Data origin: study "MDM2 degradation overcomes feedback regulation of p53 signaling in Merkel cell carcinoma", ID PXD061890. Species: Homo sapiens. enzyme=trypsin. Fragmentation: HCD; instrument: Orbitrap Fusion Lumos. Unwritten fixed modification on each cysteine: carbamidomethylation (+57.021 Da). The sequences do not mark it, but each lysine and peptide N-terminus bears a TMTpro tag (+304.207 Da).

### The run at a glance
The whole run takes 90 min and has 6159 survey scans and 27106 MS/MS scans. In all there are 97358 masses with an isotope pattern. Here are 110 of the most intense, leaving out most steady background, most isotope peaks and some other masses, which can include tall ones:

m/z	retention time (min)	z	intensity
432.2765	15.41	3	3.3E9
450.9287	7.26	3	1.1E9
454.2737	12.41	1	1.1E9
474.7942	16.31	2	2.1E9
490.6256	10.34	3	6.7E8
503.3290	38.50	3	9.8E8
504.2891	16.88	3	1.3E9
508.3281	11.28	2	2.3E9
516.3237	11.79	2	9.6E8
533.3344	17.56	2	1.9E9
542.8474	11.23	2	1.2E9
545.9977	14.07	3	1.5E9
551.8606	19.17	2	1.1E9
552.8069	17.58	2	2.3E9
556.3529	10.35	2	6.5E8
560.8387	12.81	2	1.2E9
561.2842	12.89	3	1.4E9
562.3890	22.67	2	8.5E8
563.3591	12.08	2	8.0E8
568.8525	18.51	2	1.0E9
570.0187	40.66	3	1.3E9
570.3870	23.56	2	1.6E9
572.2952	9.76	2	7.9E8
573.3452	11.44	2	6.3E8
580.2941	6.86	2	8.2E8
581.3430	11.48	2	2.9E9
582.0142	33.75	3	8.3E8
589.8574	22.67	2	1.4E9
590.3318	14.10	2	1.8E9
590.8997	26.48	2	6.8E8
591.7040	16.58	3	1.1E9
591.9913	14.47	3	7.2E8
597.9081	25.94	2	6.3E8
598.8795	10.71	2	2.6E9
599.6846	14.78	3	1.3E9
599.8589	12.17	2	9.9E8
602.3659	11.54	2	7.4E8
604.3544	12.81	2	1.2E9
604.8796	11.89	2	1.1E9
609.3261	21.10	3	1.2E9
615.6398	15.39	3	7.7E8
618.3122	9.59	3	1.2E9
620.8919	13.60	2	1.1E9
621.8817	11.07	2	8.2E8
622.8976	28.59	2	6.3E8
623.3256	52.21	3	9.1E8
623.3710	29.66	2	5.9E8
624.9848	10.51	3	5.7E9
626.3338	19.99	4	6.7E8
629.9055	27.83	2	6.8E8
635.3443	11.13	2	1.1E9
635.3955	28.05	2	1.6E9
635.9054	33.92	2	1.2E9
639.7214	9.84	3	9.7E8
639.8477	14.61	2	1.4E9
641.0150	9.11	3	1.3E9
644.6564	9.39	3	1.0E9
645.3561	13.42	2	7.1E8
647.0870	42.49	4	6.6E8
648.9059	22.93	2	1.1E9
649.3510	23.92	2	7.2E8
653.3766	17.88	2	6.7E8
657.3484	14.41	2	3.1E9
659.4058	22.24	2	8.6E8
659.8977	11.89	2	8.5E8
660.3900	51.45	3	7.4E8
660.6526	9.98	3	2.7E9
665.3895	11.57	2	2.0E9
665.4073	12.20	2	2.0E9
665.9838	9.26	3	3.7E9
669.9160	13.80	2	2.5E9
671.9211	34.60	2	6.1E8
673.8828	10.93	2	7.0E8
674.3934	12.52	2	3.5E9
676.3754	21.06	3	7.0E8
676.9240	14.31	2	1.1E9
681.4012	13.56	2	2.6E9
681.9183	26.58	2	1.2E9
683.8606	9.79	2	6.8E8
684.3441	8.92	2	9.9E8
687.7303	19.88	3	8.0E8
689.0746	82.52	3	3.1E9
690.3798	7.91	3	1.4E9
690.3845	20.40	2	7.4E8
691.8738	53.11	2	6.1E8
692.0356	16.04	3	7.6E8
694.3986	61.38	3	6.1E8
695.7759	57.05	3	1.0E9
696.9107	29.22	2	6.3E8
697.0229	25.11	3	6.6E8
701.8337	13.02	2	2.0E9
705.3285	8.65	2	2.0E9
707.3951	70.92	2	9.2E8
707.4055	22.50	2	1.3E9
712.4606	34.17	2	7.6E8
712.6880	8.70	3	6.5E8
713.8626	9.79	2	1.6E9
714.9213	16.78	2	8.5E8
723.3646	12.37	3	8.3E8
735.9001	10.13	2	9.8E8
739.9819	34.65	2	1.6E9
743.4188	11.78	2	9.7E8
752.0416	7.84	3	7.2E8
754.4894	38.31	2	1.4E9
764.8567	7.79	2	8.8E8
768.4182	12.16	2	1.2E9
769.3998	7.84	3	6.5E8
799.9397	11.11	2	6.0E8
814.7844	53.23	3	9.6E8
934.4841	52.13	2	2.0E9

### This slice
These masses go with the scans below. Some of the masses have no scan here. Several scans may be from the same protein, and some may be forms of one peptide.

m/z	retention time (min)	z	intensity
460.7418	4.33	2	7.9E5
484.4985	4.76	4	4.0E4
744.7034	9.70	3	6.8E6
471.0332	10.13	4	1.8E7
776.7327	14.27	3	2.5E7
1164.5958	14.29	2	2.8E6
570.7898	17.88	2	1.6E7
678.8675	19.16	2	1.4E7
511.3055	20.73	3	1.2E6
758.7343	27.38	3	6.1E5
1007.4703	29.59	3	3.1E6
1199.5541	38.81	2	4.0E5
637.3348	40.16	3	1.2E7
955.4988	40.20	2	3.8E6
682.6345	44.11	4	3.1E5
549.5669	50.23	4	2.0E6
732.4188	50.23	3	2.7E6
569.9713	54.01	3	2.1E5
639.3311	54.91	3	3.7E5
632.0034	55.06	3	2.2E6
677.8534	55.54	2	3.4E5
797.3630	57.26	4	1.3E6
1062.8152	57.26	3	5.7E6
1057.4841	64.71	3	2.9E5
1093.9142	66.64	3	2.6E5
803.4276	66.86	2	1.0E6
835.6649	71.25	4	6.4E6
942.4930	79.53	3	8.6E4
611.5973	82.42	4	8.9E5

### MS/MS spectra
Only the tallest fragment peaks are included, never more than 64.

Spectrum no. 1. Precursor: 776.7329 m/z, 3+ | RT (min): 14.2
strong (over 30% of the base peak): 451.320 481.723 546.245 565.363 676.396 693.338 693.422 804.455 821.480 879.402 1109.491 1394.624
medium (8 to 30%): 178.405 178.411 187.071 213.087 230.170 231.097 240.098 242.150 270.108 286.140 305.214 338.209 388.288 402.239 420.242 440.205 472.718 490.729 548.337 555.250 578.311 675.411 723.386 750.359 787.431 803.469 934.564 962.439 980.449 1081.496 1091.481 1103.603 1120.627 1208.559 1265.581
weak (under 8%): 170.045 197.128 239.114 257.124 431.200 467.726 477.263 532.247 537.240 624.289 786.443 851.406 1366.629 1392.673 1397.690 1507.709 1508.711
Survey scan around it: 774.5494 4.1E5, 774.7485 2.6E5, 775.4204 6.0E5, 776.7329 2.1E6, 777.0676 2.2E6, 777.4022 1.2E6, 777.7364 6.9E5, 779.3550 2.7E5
Fragment assignments: y(1) +K 451.320, y(2) +N 565.363, y(3) +Q 693.422, y(4) +Q 821.480, y(5) +I 934.564, y(7) +GE 1120.627, b(1) +D 420.242, b(2) +G 477.263, b(3) +T 578.311, b(4) +D 693.338, b(5) +G 750.359, b(6) +E 879.402, b(7) +T 980.449, b(8) +E 1109.491, b(9) +V 1208.559, b(10) +G 1265.581, b(11) +E 1394.624, b(12) +I 1507.709, y(2)-NH3 548.337, y(3)-H2O 675.411, y(3)-NH3 676.396, y(4)-H2O 803.469, y(4)-NH3 804.455, y(7)-NH3 1103.603, b(7)-H2O 962.439, b(8)-H2O 1091.481, a(6) 851.406, a(8) 1081.496, a(11) 1366.629, int GE 187.071, int ET-H2O 213.087, int ET 231.097, int IQ 242.150, int QQ 257.124, int EVG 286.140, tag ion 305.214, b(12) M+1 1508.711
Candidate sequences:
  DGTDGETEVGEIQQNK (confidence 99%)
From: Zinc finger CCHC domain-containing protein 8 (ZCCHC8, Q6NZY4)

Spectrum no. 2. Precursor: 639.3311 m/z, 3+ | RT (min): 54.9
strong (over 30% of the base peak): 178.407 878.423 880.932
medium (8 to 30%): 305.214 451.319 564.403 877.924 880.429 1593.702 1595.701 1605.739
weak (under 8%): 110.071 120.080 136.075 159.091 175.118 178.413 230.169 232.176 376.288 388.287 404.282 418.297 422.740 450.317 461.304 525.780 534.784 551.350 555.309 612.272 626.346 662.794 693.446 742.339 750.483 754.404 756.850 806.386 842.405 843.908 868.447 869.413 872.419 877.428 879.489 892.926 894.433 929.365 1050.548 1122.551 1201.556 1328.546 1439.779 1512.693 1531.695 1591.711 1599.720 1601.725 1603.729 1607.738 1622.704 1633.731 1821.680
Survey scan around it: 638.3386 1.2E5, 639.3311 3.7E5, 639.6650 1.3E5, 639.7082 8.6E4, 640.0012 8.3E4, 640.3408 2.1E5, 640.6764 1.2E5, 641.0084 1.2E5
Fragment assignments: y(1) +K 451.319, y(2) +L 564.403, y(3) +E 693.446, y(4)^2 +E[Cation:Na] 422.740, y(9) 1512.693, y(9)^2 756.850, b(1) +V 404.282, b(2) +F 551.350, a(1) 376.288, Imm-F 120.080, tag ion 305.214
Candidate sequences:
  VFCMTEEELK, carrying a sodium ion in place of a proton (+21.982 Da) at an undetermined site (confidence 40%)
From: Actin-histidine N-methyltransferase (SETD3, Q86TU7), if the peptide is right

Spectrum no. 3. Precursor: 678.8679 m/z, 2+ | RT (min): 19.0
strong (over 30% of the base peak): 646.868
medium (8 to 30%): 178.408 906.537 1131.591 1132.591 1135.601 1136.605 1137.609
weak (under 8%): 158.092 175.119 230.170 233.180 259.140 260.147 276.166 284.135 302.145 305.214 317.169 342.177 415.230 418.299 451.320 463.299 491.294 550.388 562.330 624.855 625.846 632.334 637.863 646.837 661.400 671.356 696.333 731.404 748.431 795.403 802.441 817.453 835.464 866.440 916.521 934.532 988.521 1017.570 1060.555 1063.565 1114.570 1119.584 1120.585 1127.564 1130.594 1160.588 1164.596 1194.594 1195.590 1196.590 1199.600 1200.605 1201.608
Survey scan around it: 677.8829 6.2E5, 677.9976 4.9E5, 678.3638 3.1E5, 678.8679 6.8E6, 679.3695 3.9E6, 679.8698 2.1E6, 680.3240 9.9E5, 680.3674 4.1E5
Fragment assignments: y(1) +R 175.119, y(2) +T 276.166, y(6) 696.333, y(7) +V 795.403, y(8) +A 866.440, b(1) +W 491.294, b(2) +A 562.330, b(3) +V 661.400, b(4) +S 748.431, b(5) +S 835.464, b(6) +V 934.532, y(1)-NH3 158.092, y(2)-NH3 259.140, y(6)-CH4SO 632.334, y(7)-CH4SO 731.404, y(8)-CH4SO 802.441, b(5)-H2O 817.453, b(6)-H2O 916.521, b(7)-CH4SO 1017.570, b(7)-H2O 1063.565, b(8)-H2O 1164.596, a(1) 463.299, a(6) 906.537, precursor-CH4SO^2 646.868, tag ion 305.214
Candidate sequences:
  WAVSSVM[Oxidation]TR (confidence 99%)
From: Actin-histidine N-methyltransferase (SETD3, Q86TU7)

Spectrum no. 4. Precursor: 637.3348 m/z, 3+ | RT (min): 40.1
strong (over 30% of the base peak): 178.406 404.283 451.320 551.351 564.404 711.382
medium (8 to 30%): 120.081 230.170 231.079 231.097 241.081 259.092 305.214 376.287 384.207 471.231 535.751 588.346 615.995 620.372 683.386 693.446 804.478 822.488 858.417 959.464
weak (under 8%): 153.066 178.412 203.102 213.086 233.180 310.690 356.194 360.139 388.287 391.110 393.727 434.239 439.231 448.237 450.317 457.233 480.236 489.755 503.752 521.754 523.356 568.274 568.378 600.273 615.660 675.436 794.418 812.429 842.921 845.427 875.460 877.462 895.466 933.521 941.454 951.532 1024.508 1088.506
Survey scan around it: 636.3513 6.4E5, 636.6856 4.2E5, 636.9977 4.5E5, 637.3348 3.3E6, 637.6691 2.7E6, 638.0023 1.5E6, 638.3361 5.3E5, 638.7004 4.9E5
Fragment assignments: y(1) +K 451.320, y(2) +L 564.404, y(3) +E 693.446, y(4) +E 822.488, y(5) +E 951.532, b(1) +V 404.283, b(2) +F 551.351, b(3) +C 711.382, b(4) +M[Oxidation] 858.417, b(5) +T 959.464, b(6) +E 1088.506, y(3)-H2O 675.436, y(4)-H2O 804.478, y(5)-H2O 933.521, b(4)-CH4SO 794.418, b(5)-CH4SO 895.466, b(5)-H2O 941.454, b(6)-CH4SO 1024.508, a(1) 376.287, a(2) 523.356, a(3) 683.386, int TE-CO 203.102, int TE-H2O 213.086, int TE 231.097, int EE-H2O 241.081, int EE 259.092, int TEE 360.139, Imm-F 120.081, tag ion 305.214
Candidate sequences:
  VFCM[Oxidation]TEEELK (confidence 99%)
From: Actin-histidine N-methyltransferase (SETD3, Q86TU7)

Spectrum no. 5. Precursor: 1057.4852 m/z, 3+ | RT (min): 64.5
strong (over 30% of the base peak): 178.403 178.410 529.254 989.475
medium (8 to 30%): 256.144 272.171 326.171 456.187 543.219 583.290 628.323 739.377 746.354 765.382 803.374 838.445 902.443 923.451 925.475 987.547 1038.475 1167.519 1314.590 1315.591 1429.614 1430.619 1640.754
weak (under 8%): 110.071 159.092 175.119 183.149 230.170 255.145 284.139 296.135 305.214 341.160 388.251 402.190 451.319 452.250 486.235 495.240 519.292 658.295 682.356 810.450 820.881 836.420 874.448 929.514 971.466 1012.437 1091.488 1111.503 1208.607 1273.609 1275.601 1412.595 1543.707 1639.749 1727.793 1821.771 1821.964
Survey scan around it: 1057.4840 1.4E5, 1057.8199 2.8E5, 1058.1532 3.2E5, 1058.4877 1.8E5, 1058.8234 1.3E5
Fragment assignments: y(1) +R 175.119, y(2) +P 272.171, y(4) +PC 529.254, y(5) +V 628.323, y(6) +H 765.382, y(7) +A 836.420, y(8) +S 923.451, y(9) +D 1038.475, y(10) +E 1167.519, y(11) +F 1314.590, y(12) +D 1429.614, y(14) +PI 1639.749, y(19)^2 1091.488, b(1) +M[Oxidation] 452.250, b(2) +M 583.290, b(3) +Y 746.354, b(4) +G 803.374, b(5) +V 902.443, b(6) +S 989.475, y(2)-NH3 255.145, y(12)-NH3 1412.595, b(2)-CH4SO 519.292, b(3)-CH4SO 682.356, b(4)-CH4SO 739.377, b(5)-CH4SO 838.445, b(6)-CH4SO 925.475, b(6)-H2O 971.466, b(8)-CH4SO 1208.607, a(5) 874.448, int PW-CO 256.144, int PW 284.139, int SAH 296.135, int PID 326.171, int PWG 341.160, int PWGD 456.187, int PWGDS 543.219, Imm-H 110.071, Imm-W 159.092, tag ion 305.214, y(11) M+1 1315.591, y(12) M+1 1430.619, y(14) M+1 1640.754
Candidate sequences:
  M[Oxidation]MYGVSPWGDSPIDFEDSAHVPCPR (confidence 90%)
  MM[Oxidation]YGVSPWGDSPIDFEDSAHVPCPR (confidence 5%)
From: Acetyl-CoA carboxylase 1 (ACACA, Q13085)

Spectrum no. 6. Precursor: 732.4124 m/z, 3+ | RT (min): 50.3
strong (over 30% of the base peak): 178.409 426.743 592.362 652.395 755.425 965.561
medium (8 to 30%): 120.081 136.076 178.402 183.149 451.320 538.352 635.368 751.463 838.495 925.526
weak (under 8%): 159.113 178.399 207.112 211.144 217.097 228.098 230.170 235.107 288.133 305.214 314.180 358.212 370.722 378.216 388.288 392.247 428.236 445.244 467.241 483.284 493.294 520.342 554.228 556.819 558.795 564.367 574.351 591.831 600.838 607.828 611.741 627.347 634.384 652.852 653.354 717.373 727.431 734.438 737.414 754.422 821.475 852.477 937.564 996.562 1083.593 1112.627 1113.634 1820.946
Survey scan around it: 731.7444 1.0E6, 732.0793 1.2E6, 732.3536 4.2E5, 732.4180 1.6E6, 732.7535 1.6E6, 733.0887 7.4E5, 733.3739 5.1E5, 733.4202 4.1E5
Fragment assignments: y(1) +K 451.320, y(2) +S 538.352, y(3) +N 652.395, y(4) +V 751.463, y(5) +S 838.495, y(6) +S 925.526, y(7) +A 996.562, y(8) +S 1083.593, b(1) +S 392.247, b(2) +T 493.294, b(3) +V 592.362, b(4) +Y 755.425, b(5) +P 852.477, b(6) +I 965.561, b(7) +F 1112.627, y(2)-H2O 520.342, y(3)-H2O 634.384, y(3)-NH3 635.368, y(4)-NH3 734.438, y(5)-NH3 821.475, b(3)-H2O 574.351, b(4)-H2O 737.414, a(3) 564.367, a(4) 727.431, a(6) 937.564, int PI-CO 183.149, int FS-CO 207.112, int PI 211.144, int FS-H2O 217.097, int FS 235.107, int PIF 358.212, int PIFS 445.244, Imm-F 120.081, Imm-Y 136.076, tag ion 305.214
Candidate sequences:
  STVYPIFSASSVNSK (confidence 99%)
From: N-acetyltransferase ESCO2 (ESCO2, Q56NI9)

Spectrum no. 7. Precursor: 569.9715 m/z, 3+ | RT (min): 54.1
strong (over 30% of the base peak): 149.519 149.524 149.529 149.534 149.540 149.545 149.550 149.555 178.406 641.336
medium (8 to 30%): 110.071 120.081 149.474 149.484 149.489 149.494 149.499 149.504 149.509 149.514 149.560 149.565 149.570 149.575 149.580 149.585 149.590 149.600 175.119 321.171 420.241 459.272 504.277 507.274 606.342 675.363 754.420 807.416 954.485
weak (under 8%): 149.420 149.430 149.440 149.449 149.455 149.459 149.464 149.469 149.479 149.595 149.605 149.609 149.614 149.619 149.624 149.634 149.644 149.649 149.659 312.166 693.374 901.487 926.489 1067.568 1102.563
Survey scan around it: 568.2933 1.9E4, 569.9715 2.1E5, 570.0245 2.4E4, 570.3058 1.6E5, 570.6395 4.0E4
Fragment assignments: y(1) +R 175.119, y(4) +SLE 504.277, y(5) +H 641.336, y(5)^2 321.171, y(6) +L 754.420, y(7) +F 901.487, y(9) +SN 1102.563, b(1) +N[Deamidated] 420.241, b(2) +S 507.274, b(3) +V 606.342, b(4) +S 693.374, b(5) +N 807.416, b(6) +F 954.485, b(7) +L 1067.568, y(5)-H2O^2 312.166, b(4)-H2O 675.363, a(6) 926.489, Imm-H 110.071, Imm-F 120.081
Candidate sequences:
  N[Deamidated]SVSNFLHSLER (confidence 99%)
From: Acetyl-CoA carboxylase 1 (ACACA, Q13085)

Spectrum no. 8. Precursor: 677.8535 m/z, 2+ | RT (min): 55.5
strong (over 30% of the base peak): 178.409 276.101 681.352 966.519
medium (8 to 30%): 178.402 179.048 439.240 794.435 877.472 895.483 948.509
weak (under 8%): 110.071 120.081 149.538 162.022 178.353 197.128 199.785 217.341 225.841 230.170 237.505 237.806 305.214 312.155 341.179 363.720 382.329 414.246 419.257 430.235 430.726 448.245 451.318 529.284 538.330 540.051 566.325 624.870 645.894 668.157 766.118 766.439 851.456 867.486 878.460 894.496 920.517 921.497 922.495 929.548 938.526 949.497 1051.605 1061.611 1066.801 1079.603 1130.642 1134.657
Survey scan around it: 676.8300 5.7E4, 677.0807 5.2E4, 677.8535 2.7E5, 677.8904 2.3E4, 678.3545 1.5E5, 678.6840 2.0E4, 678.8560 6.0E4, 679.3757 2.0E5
Fragment assignments: y(1) +C 179.048, y(2) +P 276.101, b(1) +N 419.257, b(2) +F 566.325, b(3) +D 681.352, b(4) +L 794.435, b(5) +T 895.483, b(6) +A 966.519, b(7) +I 1079.603, b(5)-H2O 877.472, b(5)-NH3 878.460, b(6)-H2O 948.509, b(6)-NH3 949.497, a(2) 538.330, a(4) 766.439, a(5) 867.486, a(6) 938.526, a(7) 1051.605, Imm-F 120.081, tag ion 305.214
Candidate sequences:
  NFDLTAIPC (confidence 99%)
From: Acetyl-CoA carboxylase 1 (ACACA, Q13085)

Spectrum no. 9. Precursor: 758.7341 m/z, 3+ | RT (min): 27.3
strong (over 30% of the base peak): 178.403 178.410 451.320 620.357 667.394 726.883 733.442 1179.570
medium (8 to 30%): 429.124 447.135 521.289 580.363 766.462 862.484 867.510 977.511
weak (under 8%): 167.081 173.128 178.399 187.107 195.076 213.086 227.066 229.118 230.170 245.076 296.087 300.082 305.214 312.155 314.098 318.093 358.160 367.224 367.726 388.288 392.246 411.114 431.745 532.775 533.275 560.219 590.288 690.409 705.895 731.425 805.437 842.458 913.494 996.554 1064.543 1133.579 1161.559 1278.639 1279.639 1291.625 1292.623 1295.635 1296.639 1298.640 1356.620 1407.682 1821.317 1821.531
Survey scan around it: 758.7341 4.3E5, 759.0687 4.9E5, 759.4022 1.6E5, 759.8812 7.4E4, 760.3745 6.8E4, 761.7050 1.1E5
Fragment assignments: y(1) +K 451.320, y(2) +E 580.363, y(3) +S 667.394, y(4) +V 766.462, y(5) +T 867.510, y(6) +E 996.554, b(1) +S 392.246, b(2) +E 521.289, b(3) +V 620.357, b(4) +I 733.442, b(5) +E 862.484, b(6) +D 977.511, b(7) +S 1064.543, b(8) +D 1179.570, b(9) +V 1278.639, b(10) +E 1407.682, b(8)-H2O 1161.559, int VS 187.107, int ED-H2O 227.066, int EV 229.118, int ED 245.076, int DSD-H2O 300.082, int DSD 318.093, int IED 358.160, int EDSD 447.135, tag ion 305.214, b(9) M+1 1279.639
Candidate sequences:
  SEVIEDSDVETVSEK (confidence 99%)
From: N-acetyltransferase ESCO2 (ESCO2, Q56NI9)

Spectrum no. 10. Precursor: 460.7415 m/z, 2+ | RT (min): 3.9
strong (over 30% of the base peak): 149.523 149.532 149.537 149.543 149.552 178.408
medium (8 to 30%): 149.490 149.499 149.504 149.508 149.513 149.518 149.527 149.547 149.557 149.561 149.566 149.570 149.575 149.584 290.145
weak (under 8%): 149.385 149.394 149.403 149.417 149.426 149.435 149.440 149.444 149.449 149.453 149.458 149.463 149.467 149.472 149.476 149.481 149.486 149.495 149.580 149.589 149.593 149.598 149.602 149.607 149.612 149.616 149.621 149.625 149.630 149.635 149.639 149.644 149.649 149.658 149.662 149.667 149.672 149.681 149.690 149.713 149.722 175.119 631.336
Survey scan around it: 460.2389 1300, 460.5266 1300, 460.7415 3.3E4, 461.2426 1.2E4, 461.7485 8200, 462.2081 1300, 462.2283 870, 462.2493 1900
Fragment assignments: none made
Candidate sequences: no peptide assigned

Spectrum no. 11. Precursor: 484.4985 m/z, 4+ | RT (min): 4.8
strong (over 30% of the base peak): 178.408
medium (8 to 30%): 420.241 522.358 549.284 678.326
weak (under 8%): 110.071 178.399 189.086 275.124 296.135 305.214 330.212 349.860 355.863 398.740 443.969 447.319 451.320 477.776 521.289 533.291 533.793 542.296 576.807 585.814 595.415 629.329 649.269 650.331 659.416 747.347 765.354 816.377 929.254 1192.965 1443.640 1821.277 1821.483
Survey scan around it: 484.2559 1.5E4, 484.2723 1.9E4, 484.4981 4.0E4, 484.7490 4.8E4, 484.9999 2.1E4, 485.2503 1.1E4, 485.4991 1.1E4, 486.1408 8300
Fragment assignments: y(1) +K 451.320, y(2) +A 522.358, y(3) +H 659.416, y(3)^2 330.212, y(4)^2 +H 398.740, y(6)^2 +GT 477.776, y(7)^2 +E 542.296, y(8)^2 +S 585.814, y(9)^2 +S 629.329, b(1) +D 420.241, b(2) +E 549.284, b(3) +E 678.326, b(4) +S 765.354, y(7)-H2O^2 533.291, y(8)-H2O^2 576.807, b(4)-H2O 747.347, a(2) 521.289, a(3) 650.331, int HH 275.124, int GTH 296.135, Imm-H 110.071, tag ion 305.214, y(7)-H2O^2 M+1 533.793
Candidate sequences:
  DEESSEGTHHAK (confidence 99%)
From: Nipped-B-like protein (NIPBL, Q6KC79)

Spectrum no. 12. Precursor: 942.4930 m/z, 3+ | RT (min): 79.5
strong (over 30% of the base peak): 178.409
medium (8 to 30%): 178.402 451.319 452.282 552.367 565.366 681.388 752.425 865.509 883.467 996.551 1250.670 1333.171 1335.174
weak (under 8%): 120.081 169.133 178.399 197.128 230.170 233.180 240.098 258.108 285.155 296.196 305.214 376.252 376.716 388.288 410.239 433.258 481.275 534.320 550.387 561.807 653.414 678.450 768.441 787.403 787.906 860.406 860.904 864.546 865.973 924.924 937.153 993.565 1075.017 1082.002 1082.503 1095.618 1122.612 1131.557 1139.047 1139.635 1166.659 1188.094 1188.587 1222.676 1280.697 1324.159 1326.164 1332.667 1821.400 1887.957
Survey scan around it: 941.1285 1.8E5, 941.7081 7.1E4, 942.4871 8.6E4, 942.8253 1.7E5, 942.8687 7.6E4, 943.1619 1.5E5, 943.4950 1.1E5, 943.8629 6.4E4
Fragment assignments: y(1) +K 451.319, y(2) +V 550.387, y(5) +SNL 864.546, y(11)^2 787.403, b(1) +F 452.282, b(2) +I 565.366, b(3) +I 678.450, Imm-F 120.081, tag ion 305.214, y(11)^2 M+1 787.906
Candidate sequences:
  FIIGSVSEDNSEDEISNLVK and a sodium ion in place of a proton (+21.982 Da), position not fixed by the fragments (confidence 40%)
From: Acetyl-CoA carboxylase 1 (ACACA, Q13085), if the peptide is right

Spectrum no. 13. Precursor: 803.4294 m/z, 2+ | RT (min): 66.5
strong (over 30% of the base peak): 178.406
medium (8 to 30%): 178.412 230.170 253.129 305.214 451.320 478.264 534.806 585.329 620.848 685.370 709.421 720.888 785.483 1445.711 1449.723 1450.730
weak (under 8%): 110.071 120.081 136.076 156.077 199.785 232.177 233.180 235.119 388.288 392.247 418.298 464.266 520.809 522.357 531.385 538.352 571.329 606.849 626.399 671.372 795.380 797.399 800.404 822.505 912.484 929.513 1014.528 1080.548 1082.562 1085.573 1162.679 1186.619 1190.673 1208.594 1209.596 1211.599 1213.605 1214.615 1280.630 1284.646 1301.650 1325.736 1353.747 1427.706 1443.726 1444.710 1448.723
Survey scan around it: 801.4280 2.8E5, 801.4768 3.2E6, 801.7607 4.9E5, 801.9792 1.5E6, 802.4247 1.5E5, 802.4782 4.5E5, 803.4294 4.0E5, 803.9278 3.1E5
Fragment assignments: none made
Candidate sequences: not identified

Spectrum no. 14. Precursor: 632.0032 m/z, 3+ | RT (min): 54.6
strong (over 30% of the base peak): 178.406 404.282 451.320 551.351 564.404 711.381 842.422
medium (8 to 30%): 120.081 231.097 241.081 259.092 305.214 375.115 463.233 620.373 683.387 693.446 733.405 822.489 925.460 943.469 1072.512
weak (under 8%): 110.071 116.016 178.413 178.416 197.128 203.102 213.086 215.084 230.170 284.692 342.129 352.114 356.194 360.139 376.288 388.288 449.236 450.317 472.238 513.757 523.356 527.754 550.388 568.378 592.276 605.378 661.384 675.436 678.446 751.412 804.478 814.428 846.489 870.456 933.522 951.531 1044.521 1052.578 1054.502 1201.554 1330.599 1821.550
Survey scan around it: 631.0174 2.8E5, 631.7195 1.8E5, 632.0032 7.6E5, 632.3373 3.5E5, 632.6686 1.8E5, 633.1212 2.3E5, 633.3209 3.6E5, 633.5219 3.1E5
Relative to scan 4, this peptide measures about 15.99 Da lighter. Recurring here: that scan's b(1), b(2), b(3), y(1), y(2), y(3), y(4) and y(5). Shifted by that mass: scan 4's b(4) to 842.422, b(5) to 943.469, b(6) to 1072.512.
Fragment assignments: y(1) +K 451.320, y(2) +L 564.404, y(3) +E 693.446, y(4) +E 822.489, y(5) +E 951.531, y(6) +T 1052.578, b(1) +V 404.282, b(2) +F 551.351, b(3) +C 711.381, b(4) +M 842.422, b(5) +T 943.469, b(6) +E 1072.512, b(7) +E 1201.554, b(8) +E 1330.599, y(3)-H2O 675.436, y(4)-H2O 804.478, y(5)-H2O 933.522, b(5)-H2O 925.460, b(6)-H2O 1054.502, a(1) 376.288, a(2) 523.356, a(3) 683.387, a(4) 814.428, a(6) 1044.521, int TE-CO 203.102, int TE-H2O 213.086, int TE 231.097, int EE-H2O 241.081, int EE 259.092, int TEE-H2O 342.129, int TEE 360.139, Imm-F 120.081, tag ion 305.214
Candidate sequences:
  VFCMTEEELK (confidence 99%)
From: Actin-histidine N-methyltransferase (SETD3, Q86TU7)

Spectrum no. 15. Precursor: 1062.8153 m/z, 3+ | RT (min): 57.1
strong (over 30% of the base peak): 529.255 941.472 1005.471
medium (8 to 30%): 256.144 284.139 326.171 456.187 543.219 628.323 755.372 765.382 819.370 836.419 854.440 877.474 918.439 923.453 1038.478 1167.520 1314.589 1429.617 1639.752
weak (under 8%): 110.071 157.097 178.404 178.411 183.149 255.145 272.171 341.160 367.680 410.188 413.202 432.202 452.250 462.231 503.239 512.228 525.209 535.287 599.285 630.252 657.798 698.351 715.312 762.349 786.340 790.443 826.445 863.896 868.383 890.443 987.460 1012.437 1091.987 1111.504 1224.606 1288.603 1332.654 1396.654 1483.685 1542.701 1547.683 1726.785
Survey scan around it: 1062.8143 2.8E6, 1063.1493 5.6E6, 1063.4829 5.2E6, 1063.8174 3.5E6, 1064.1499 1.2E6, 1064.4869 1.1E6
Relative to scan 5, this peptide measures about 15.99 Da heavier. Shared peaks include that scan's y(6), y(7), y(8), y(9), y(10), y(11), y(12) and y(14). Shifted by that mass: that scan's b(2) to 599.285, b(3) to 762.349, b(4) to 819.370, b(5) to 918.439, b(6) to 1005.471.
Fragment assignments: y(2) +PR 272.171, y(3) +C 432.202, y(4) +P 529.255, y(5) +V 628.323, y(6) +H 765.382, y(7) +A 836.419, y(8) +S 923.453, y(8)^2 462.231, y(9) +D 1038.478, y(10) +E 1167.520, y(11) +F 1314.589, y(11)^2 657.798, y(12) +D 1429.617, y(12)^2 715.312, y(13) +I 1542.701, y(14) +P 1639.752, y(15) +S 1726.785, y(15)^2 863.896, b(1) +M[Oxidation] 452.250, b(2) +M[Oxidation] 599.285, b(3) +Y 762.349, b(4) +G 819.370, b(5) +V 918.439, b(6) +S 1005.471, b(8) +PW 1288.603, b(11) +GDS 1547.683, y(2)-NH3 255.145, y(4)-NH3 512.228, b(2)-CH4SO 535.287, b(3)-CH4SO 698.351, b(4)-CH4SO 755.372, b(5)-CH4SO 854.440, b(6)-CH4SO 941.472, b(6)-H2O 987.460, b(8)-CH4SO 1224.606, b(10)-CH4SO 1396.654, b(11)-CH4SO 1483.685, a(5) 890.443, int GV 157.097, int PW-CO 256.144, int PW 284.139, int PID 326.171, int PWG 341.160, int DSPI 413.202, int PWGD 456.187, int PWGDS 543.219, Imm-H 110.071
Candidate sequences:
  M[Oxidation]M[Oxidation]YGVSPWGDSPIDFEDSAHVPCPR (confidence 99%)
From: Acetyl-CoA carboxylase 1 (ACACA, Q13085)

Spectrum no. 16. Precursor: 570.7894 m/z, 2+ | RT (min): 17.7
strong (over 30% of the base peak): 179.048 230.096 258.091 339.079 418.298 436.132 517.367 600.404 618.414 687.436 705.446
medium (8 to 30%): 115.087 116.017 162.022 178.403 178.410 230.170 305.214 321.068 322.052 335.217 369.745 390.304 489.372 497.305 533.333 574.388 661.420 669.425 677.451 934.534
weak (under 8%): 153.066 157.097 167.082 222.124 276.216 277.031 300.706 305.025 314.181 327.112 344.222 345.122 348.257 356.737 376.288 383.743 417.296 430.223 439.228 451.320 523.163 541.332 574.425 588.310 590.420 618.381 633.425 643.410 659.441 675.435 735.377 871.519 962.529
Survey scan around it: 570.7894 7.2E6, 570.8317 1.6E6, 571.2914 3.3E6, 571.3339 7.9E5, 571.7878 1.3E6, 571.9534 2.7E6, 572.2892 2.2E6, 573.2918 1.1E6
Fragment assignments: none made
Candidate sequences: unassigned

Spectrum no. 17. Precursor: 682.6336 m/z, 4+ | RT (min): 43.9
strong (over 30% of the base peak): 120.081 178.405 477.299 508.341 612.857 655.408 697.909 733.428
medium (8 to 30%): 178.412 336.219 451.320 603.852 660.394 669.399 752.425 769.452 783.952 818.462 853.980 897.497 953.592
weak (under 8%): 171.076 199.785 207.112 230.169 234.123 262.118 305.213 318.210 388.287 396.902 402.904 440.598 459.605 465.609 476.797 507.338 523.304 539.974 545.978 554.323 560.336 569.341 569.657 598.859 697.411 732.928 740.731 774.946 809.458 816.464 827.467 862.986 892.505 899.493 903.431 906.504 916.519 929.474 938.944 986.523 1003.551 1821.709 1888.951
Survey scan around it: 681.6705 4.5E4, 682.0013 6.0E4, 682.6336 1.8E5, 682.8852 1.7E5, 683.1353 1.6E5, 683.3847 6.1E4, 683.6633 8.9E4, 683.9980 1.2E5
Fragment assignments: y(1) +K 451.320, y(2) +G 508.341, y(3) +F 655.408, y(4) +N 769.452, y(5) +F 916.519, y(6) +S 1003.551, b(3) +KTD 953.592, b(3)^2 477.299, b(5)^2 +PS 569.341, b(6)^2 +S 612.857, b(7)^2 +L 669.399, b(8)^2 +G 697.909, b(9)^2 +A 733.428, b(10)^2 +T 783.952, b(11)^2 +S 827.467, b(12)^2 +A 862.986, b(13)^2 +S 906.504, y(4)-NH3 752.425, y(5)-NH3 899.493, y(6)-NH3 986.523, b(5)-H2O^2 560.336, b(6)-H2O^2 603.852, b(7)-H2O^2 660.394, b(10)-H2O^2 774.946, b(11)-H2O^2 818.462, b(12)-H2O^2 853.980, b(13)-H2O^2 897.497, int FN-CO 234.123, int FN 262.118, Imm-F 120.081, tag ion 305.213
Candidate sequences:
  KTDPSSLGATSASFNFGK (confidence 99%)
From: Nuclear pore complex protein Nup50 (NUP50, Q9UKX7)

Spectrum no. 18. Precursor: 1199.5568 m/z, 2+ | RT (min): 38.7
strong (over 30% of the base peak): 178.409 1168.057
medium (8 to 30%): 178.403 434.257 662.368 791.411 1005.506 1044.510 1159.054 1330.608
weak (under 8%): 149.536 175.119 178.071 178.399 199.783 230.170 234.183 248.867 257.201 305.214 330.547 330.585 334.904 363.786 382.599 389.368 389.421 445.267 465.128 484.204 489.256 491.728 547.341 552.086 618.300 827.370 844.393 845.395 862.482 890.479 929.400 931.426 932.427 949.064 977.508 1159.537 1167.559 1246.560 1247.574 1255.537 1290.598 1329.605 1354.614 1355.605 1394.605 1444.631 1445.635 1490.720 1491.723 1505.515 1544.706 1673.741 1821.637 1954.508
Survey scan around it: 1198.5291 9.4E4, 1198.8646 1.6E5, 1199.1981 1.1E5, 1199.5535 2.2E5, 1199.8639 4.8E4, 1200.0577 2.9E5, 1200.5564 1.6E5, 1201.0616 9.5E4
Fragment assignments: y(1) +R 175.119, y(3) +QW 489.256, y(4) +E 618.300, y(6) +PE 844.393, y(7) +S 931.426, y(8) +L 1044.510, y(9) +D 1159.537, y(10) +S 1246.560, b(1) +E 434.257, b(2) +L 547.341, b(3) +D 662.368, b(4) +E 791.411, b(5) +V 890.479, b(6) +D 1005.506, y(6)-NH3 827.370, y(11)-CH4SO 1329.605, y(12)-CH4SO 1444.631, b(9)-CH4SO 1290.598, b(11)-CH4SO 1490.720, a(5) 862.482, a(6) 977.508, precursor-CH4SO^2 1167.559, int DM[Oxidation]SD 465.128, int PEEQ 484.204, tag ion 305.214, y(7) M+1 932.427, y(10) M+1 1247.574, y(11)-CH4SO M+1 1330.608, y(12)-CH4SO M+1 1445.635, b(11)-CH4SO M+1 1491.723
Candidate sequences:
  ELDEVDM[Oxidation]SDLSPEEQWR (confidence 99%)
From: E3 ubiquitin ligase RNF121 (RNF121, Q9H920)

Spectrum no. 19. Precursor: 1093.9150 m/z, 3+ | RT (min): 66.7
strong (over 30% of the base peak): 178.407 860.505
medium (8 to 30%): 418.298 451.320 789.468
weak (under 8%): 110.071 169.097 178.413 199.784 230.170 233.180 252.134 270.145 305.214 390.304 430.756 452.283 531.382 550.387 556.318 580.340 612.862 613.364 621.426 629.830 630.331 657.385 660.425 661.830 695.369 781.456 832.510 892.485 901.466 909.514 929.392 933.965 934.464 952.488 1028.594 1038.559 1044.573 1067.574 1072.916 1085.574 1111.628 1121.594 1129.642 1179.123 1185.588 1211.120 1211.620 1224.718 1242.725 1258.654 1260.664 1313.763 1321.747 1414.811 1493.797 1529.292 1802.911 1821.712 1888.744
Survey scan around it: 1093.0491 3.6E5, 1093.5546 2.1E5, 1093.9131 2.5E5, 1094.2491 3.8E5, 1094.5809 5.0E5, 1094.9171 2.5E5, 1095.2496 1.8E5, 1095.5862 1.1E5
Fragment assignments: y(1) +K 451.320, y(2) +V 550.387, y(3) +A 621.426, y(4) +C 781.456, y(5) +Q 909.514, y(6) +E 1038.559, y(7) +M[Oxidation] 1185.588, y(8)^2 +H 661.830, b(1) +I 418.298, b(2) +I 531.382, b(3) +E 660.425, b(4) +E 789.468, b(5) +A 860.505, b(7) +PA 1028.594, b(8) +T 1129.642, b(9) +I 1242.725, b(10) +A 1313.763, b(11) +T 1414.811, b(18)^2 1121.594, y(5)-NH3 892.485, y(8)-CH4SO 1258.654, y(8)-CH4SO^2 629.830, b(8)-H2O 1111.628, b(9)-H2O 1224.718, a(1) 390.304, a(5) 832.510, int AP 169.097, int PAT-H2O 252.134, int PAT 270.145, Imm-H 110.071, tag ion 305.214
Candidate sequences:
  IIEEAPATIATPAVFEHM[Oxidation]EQCAVK (confidence 99%)
From: Acetyl-CoA carboxylase 1 (ACACA, Q13085)

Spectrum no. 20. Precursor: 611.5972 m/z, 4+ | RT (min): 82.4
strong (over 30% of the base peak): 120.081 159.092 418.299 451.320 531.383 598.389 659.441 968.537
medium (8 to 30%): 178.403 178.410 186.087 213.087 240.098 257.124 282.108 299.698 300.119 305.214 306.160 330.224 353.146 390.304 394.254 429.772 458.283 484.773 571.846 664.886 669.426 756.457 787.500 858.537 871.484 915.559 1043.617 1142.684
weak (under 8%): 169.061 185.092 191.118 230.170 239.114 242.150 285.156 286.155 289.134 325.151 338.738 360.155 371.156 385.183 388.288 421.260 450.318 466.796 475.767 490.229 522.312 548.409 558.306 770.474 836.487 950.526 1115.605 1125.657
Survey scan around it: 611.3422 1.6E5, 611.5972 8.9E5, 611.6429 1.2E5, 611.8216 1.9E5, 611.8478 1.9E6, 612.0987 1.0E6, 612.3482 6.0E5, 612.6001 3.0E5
Fragment assignments: y(1) +K 451.320, y(2) +F 598.389, y(2)^2 299.698, y(3) +A 669.426, y(4) +S 756.457, y(5) +D 871.484, y(6) +P 968.537, y(6)^2 484.773, y(7) +F 1115.605, y(7)^2 558.306, b(1) +I 418.299, b(2) +I 531.383, b(3) +Q 659.441, b(4) +Q 787.500, b(5) +A 858.537, b(6) +G 915.559, b(7) +Q 1043.617, b(8) +V 1142.684, y(6)-H2O 950.526, y(6)-H2O^2 475.767, b(4)-NH3 770.474, b(8)-NH3 1125.657, a(1) 390.304, int PD-CO 185.092, int GQ 186.087, int PD 213.087, int IQ 242.150, int QQ 257.124, int PDS-H2O 282.108, int GQV 285.156, int VW 286.155, int PDS 300.119, int FPD 360.155, int PDSA 371.156, int QQAG 385.183, Imm-F 120.081, Imm-W 159.092, tag ion 305.214
Candidate sequences:
  IIQQAGQVWFPDSAFK (confidence 99%)
From: Acetyl-CoA carboxylase 1 (ACACA, Q13085)

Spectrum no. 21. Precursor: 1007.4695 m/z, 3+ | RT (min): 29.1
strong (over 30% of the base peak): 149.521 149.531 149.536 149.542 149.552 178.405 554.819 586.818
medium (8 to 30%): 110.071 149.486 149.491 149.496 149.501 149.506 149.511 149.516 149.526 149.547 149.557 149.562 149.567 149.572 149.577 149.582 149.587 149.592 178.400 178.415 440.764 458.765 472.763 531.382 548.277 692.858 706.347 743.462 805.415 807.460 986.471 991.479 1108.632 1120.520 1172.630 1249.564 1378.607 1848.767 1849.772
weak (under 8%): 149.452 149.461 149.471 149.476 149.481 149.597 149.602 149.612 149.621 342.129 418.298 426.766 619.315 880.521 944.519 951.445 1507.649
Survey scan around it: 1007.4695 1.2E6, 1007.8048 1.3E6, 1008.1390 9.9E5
Fragment assignments: y(5) 548.277, y(6) +A 619.315, y(7) +S 706.347, y(8) +V 805.415, y(10) +GE 991.479, y(11) +E 1120.520, y(12) +E 1249.564, y(13) +E 1378.607, y(14) +E 1507.649, y(17) +PDE 1848.767, b(1) +L 418.298, b(2) +L 531.382, b(4) +M[Oxidation]E 807.460, b(5) +H 944.519, b(5)^2 472.763, b(7) +LD 1172.630, b(7)^2 586.818, b(9)^2 +PD 692.858, b(4)-CH4SO 743.462, b(5)-CH4SO 880.521, b(7)-CH4SO 1108.632, int PDE 342.129, Imm-H 110.071, y(17) M+1 1849.772
Candidate sequences:
  LLM[Oxidation]EHLDPDEEEEEGEVSASTNAR (confidence 99%)
From: Nipped-B-like protein (NIPBL, Q6KC79)

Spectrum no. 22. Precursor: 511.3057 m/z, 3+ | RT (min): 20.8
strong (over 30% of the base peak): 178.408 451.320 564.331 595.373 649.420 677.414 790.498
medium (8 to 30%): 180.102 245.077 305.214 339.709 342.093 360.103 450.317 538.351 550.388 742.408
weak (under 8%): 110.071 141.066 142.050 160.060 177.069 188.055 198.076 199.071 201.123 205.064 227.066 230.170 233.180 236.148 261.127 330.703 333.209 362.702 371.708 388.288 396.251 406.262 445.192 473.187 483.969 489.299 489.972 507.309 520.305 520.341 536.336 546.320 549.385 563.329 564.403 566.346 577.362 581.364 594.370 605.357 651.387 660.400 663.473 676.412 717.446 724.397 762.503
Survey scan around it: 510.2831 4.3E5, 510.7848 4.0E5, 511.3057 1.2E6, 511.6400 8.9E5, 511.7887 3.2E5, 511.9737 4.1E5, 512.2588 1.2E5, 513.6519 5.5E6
Fragment assignments: y(1) +K 451.320, y(2) +S 538.351, y(3) +G 595.373, y(4) +M[Oxidation] 742.408, y(4)^2 371.708, b(1) +T 406.262, b(2) +T 507.309, b(3) +G 564.331, b(4) +I 677.414, b(5) +L 790.498, y(2)-H2O 520.341, y(3)-H2O 577.362, y(4)-H2O 724.397, y(4)-CH4SO^2 339.709, y(4)-H2O^2 362.702, b(2)-H2O 489.299, b(3)-H2O 546.320, a(3) 536.336, a(4) 649.420, a(5) 762.503, precursor-CH4SO^3 489.972, int M[Oxidation]G-CO 177.069, int M[Oxidation]G 205.064, int LM[Oxidation] 261.127, tag ion 305.214
Candidate sequences:
  TTGILM[Oxidation]GSK (confidence 99%)
From: Endosome/lysosome-associated apoptosis and autophagy regulator family member 2 (ELAPOR2, A8MWY0)

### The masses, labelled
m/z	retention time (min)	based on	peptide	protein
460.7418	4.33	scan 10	unknown	-
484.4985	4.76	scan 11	DEESSEGTHHAK	NIPBL
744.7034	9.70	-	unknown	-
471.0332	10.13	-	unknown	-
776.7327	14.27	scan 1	DGTDGETEVGEIQQNK	ZCCHC8
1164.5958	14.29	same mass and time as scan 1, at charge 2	DGTDGETEVGEIQQNK	ZCCHC8
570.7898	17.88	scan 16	unknown	-
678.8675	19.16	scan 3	WAVSSVM[Oxidation]TR	SETD3
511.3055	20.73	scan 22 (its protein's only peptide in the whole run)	TTGILM[Oxidation]GSK	ELAPOR2 (rests on one peptide)
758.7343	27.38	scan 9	SEVIEDSDVETVSEK	ESCO2
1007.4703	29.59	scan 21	LLM[Oxidation]EHLDPDEEEEEGEVSASTNAR	NIPBL
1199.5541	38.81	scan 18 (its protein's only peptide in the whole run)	ELDEVDM[Oxidation]SDLSPEEQWR	RNF121 (rests on one peptide)
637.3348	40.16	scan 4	VFCM[Oxidation]TEEELK	SETD3
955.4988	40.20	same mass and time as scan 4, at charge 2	VFCM[Oxidation]TEEELK	SETD3
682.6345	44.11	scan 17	KTDPSSLGATSASFNFGK	NUP50
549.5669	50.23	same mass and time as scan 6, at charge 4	STVYPIFSASSVNSK	ESCO2
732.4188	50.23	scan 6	STVYPIFSASSVNSK	ESCO2
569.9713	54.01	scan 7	N[Deamidated]SVSNFLHSLER	ACACA
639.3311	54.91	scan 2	VFCMTEEELK and a sodium ion in place of a proton (+21.982 Da), position not fixed by the fragments (only a guess)	SETD3, if the peptide is right
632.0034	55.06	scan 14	VFCMTEEELK	SETD3
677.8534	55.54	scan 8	NFDLTAIPC	ACACA
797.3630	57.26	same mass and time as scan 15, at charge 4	M[Oxidation]M[Oxidation]YGVSPWGDSPIDFEDSAHVPCPR	ACACA
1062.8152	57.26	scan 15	M[Oxidation]M[Oxidation]YGVSPWGDSPIDFEDSAHVPCPR	ACACA
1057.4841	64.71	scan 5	M[Oxidation]MYGVSPWGDSPIDFEDSAHVPCPR (site uncertain)	ACACA
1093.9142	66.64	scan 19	IIEEAPATIATPAVFEHM[Oxidation]EQCAVK	ACACA
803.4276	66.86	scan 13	unknown	-
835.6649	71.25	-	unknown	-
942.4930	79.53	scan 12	FIIGSVSEDNSEDEISNLVK with a sodium ion in place of a proton (+21.982 Da); the site is not settled (only a guess)	ACACA, if the peptide is right
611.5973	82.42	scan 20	IIQQAGQVWFPDSAFK	ACACA

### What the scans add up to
- Scans 3, 4 and 14: 2 peptides of Actin-histidine N-methyltransferase (SETD3, Q86TU7). These scans cover residues 246-254 and 387-396 of its 594 residues. Scan 2 may belong here too.
- Scans 5, 7, 8, 15, 19 and 20: 5 peptides of Acetyl-CoA carboxylase 1 (ACACA, Q13085). These scans cover residues 387-410, 478-502, 646-657, 1388-1396 and 2010-2025 of its 2346 residues. Scan 12 may belong here too.
- Scans 6 and 9: 2 peptides of N-acetyltransferase ESCO2 (ESCO2, Q56NI9). These scans cover residues 238-252 and 323-337 of its 601 residues.
- Scans 11 and 21: 2 peptides of Nipped-B-like protein (NIPBL, Q6KC79). These scans cover residues 1697-1708 and 2623-2646 of its 2804 residues.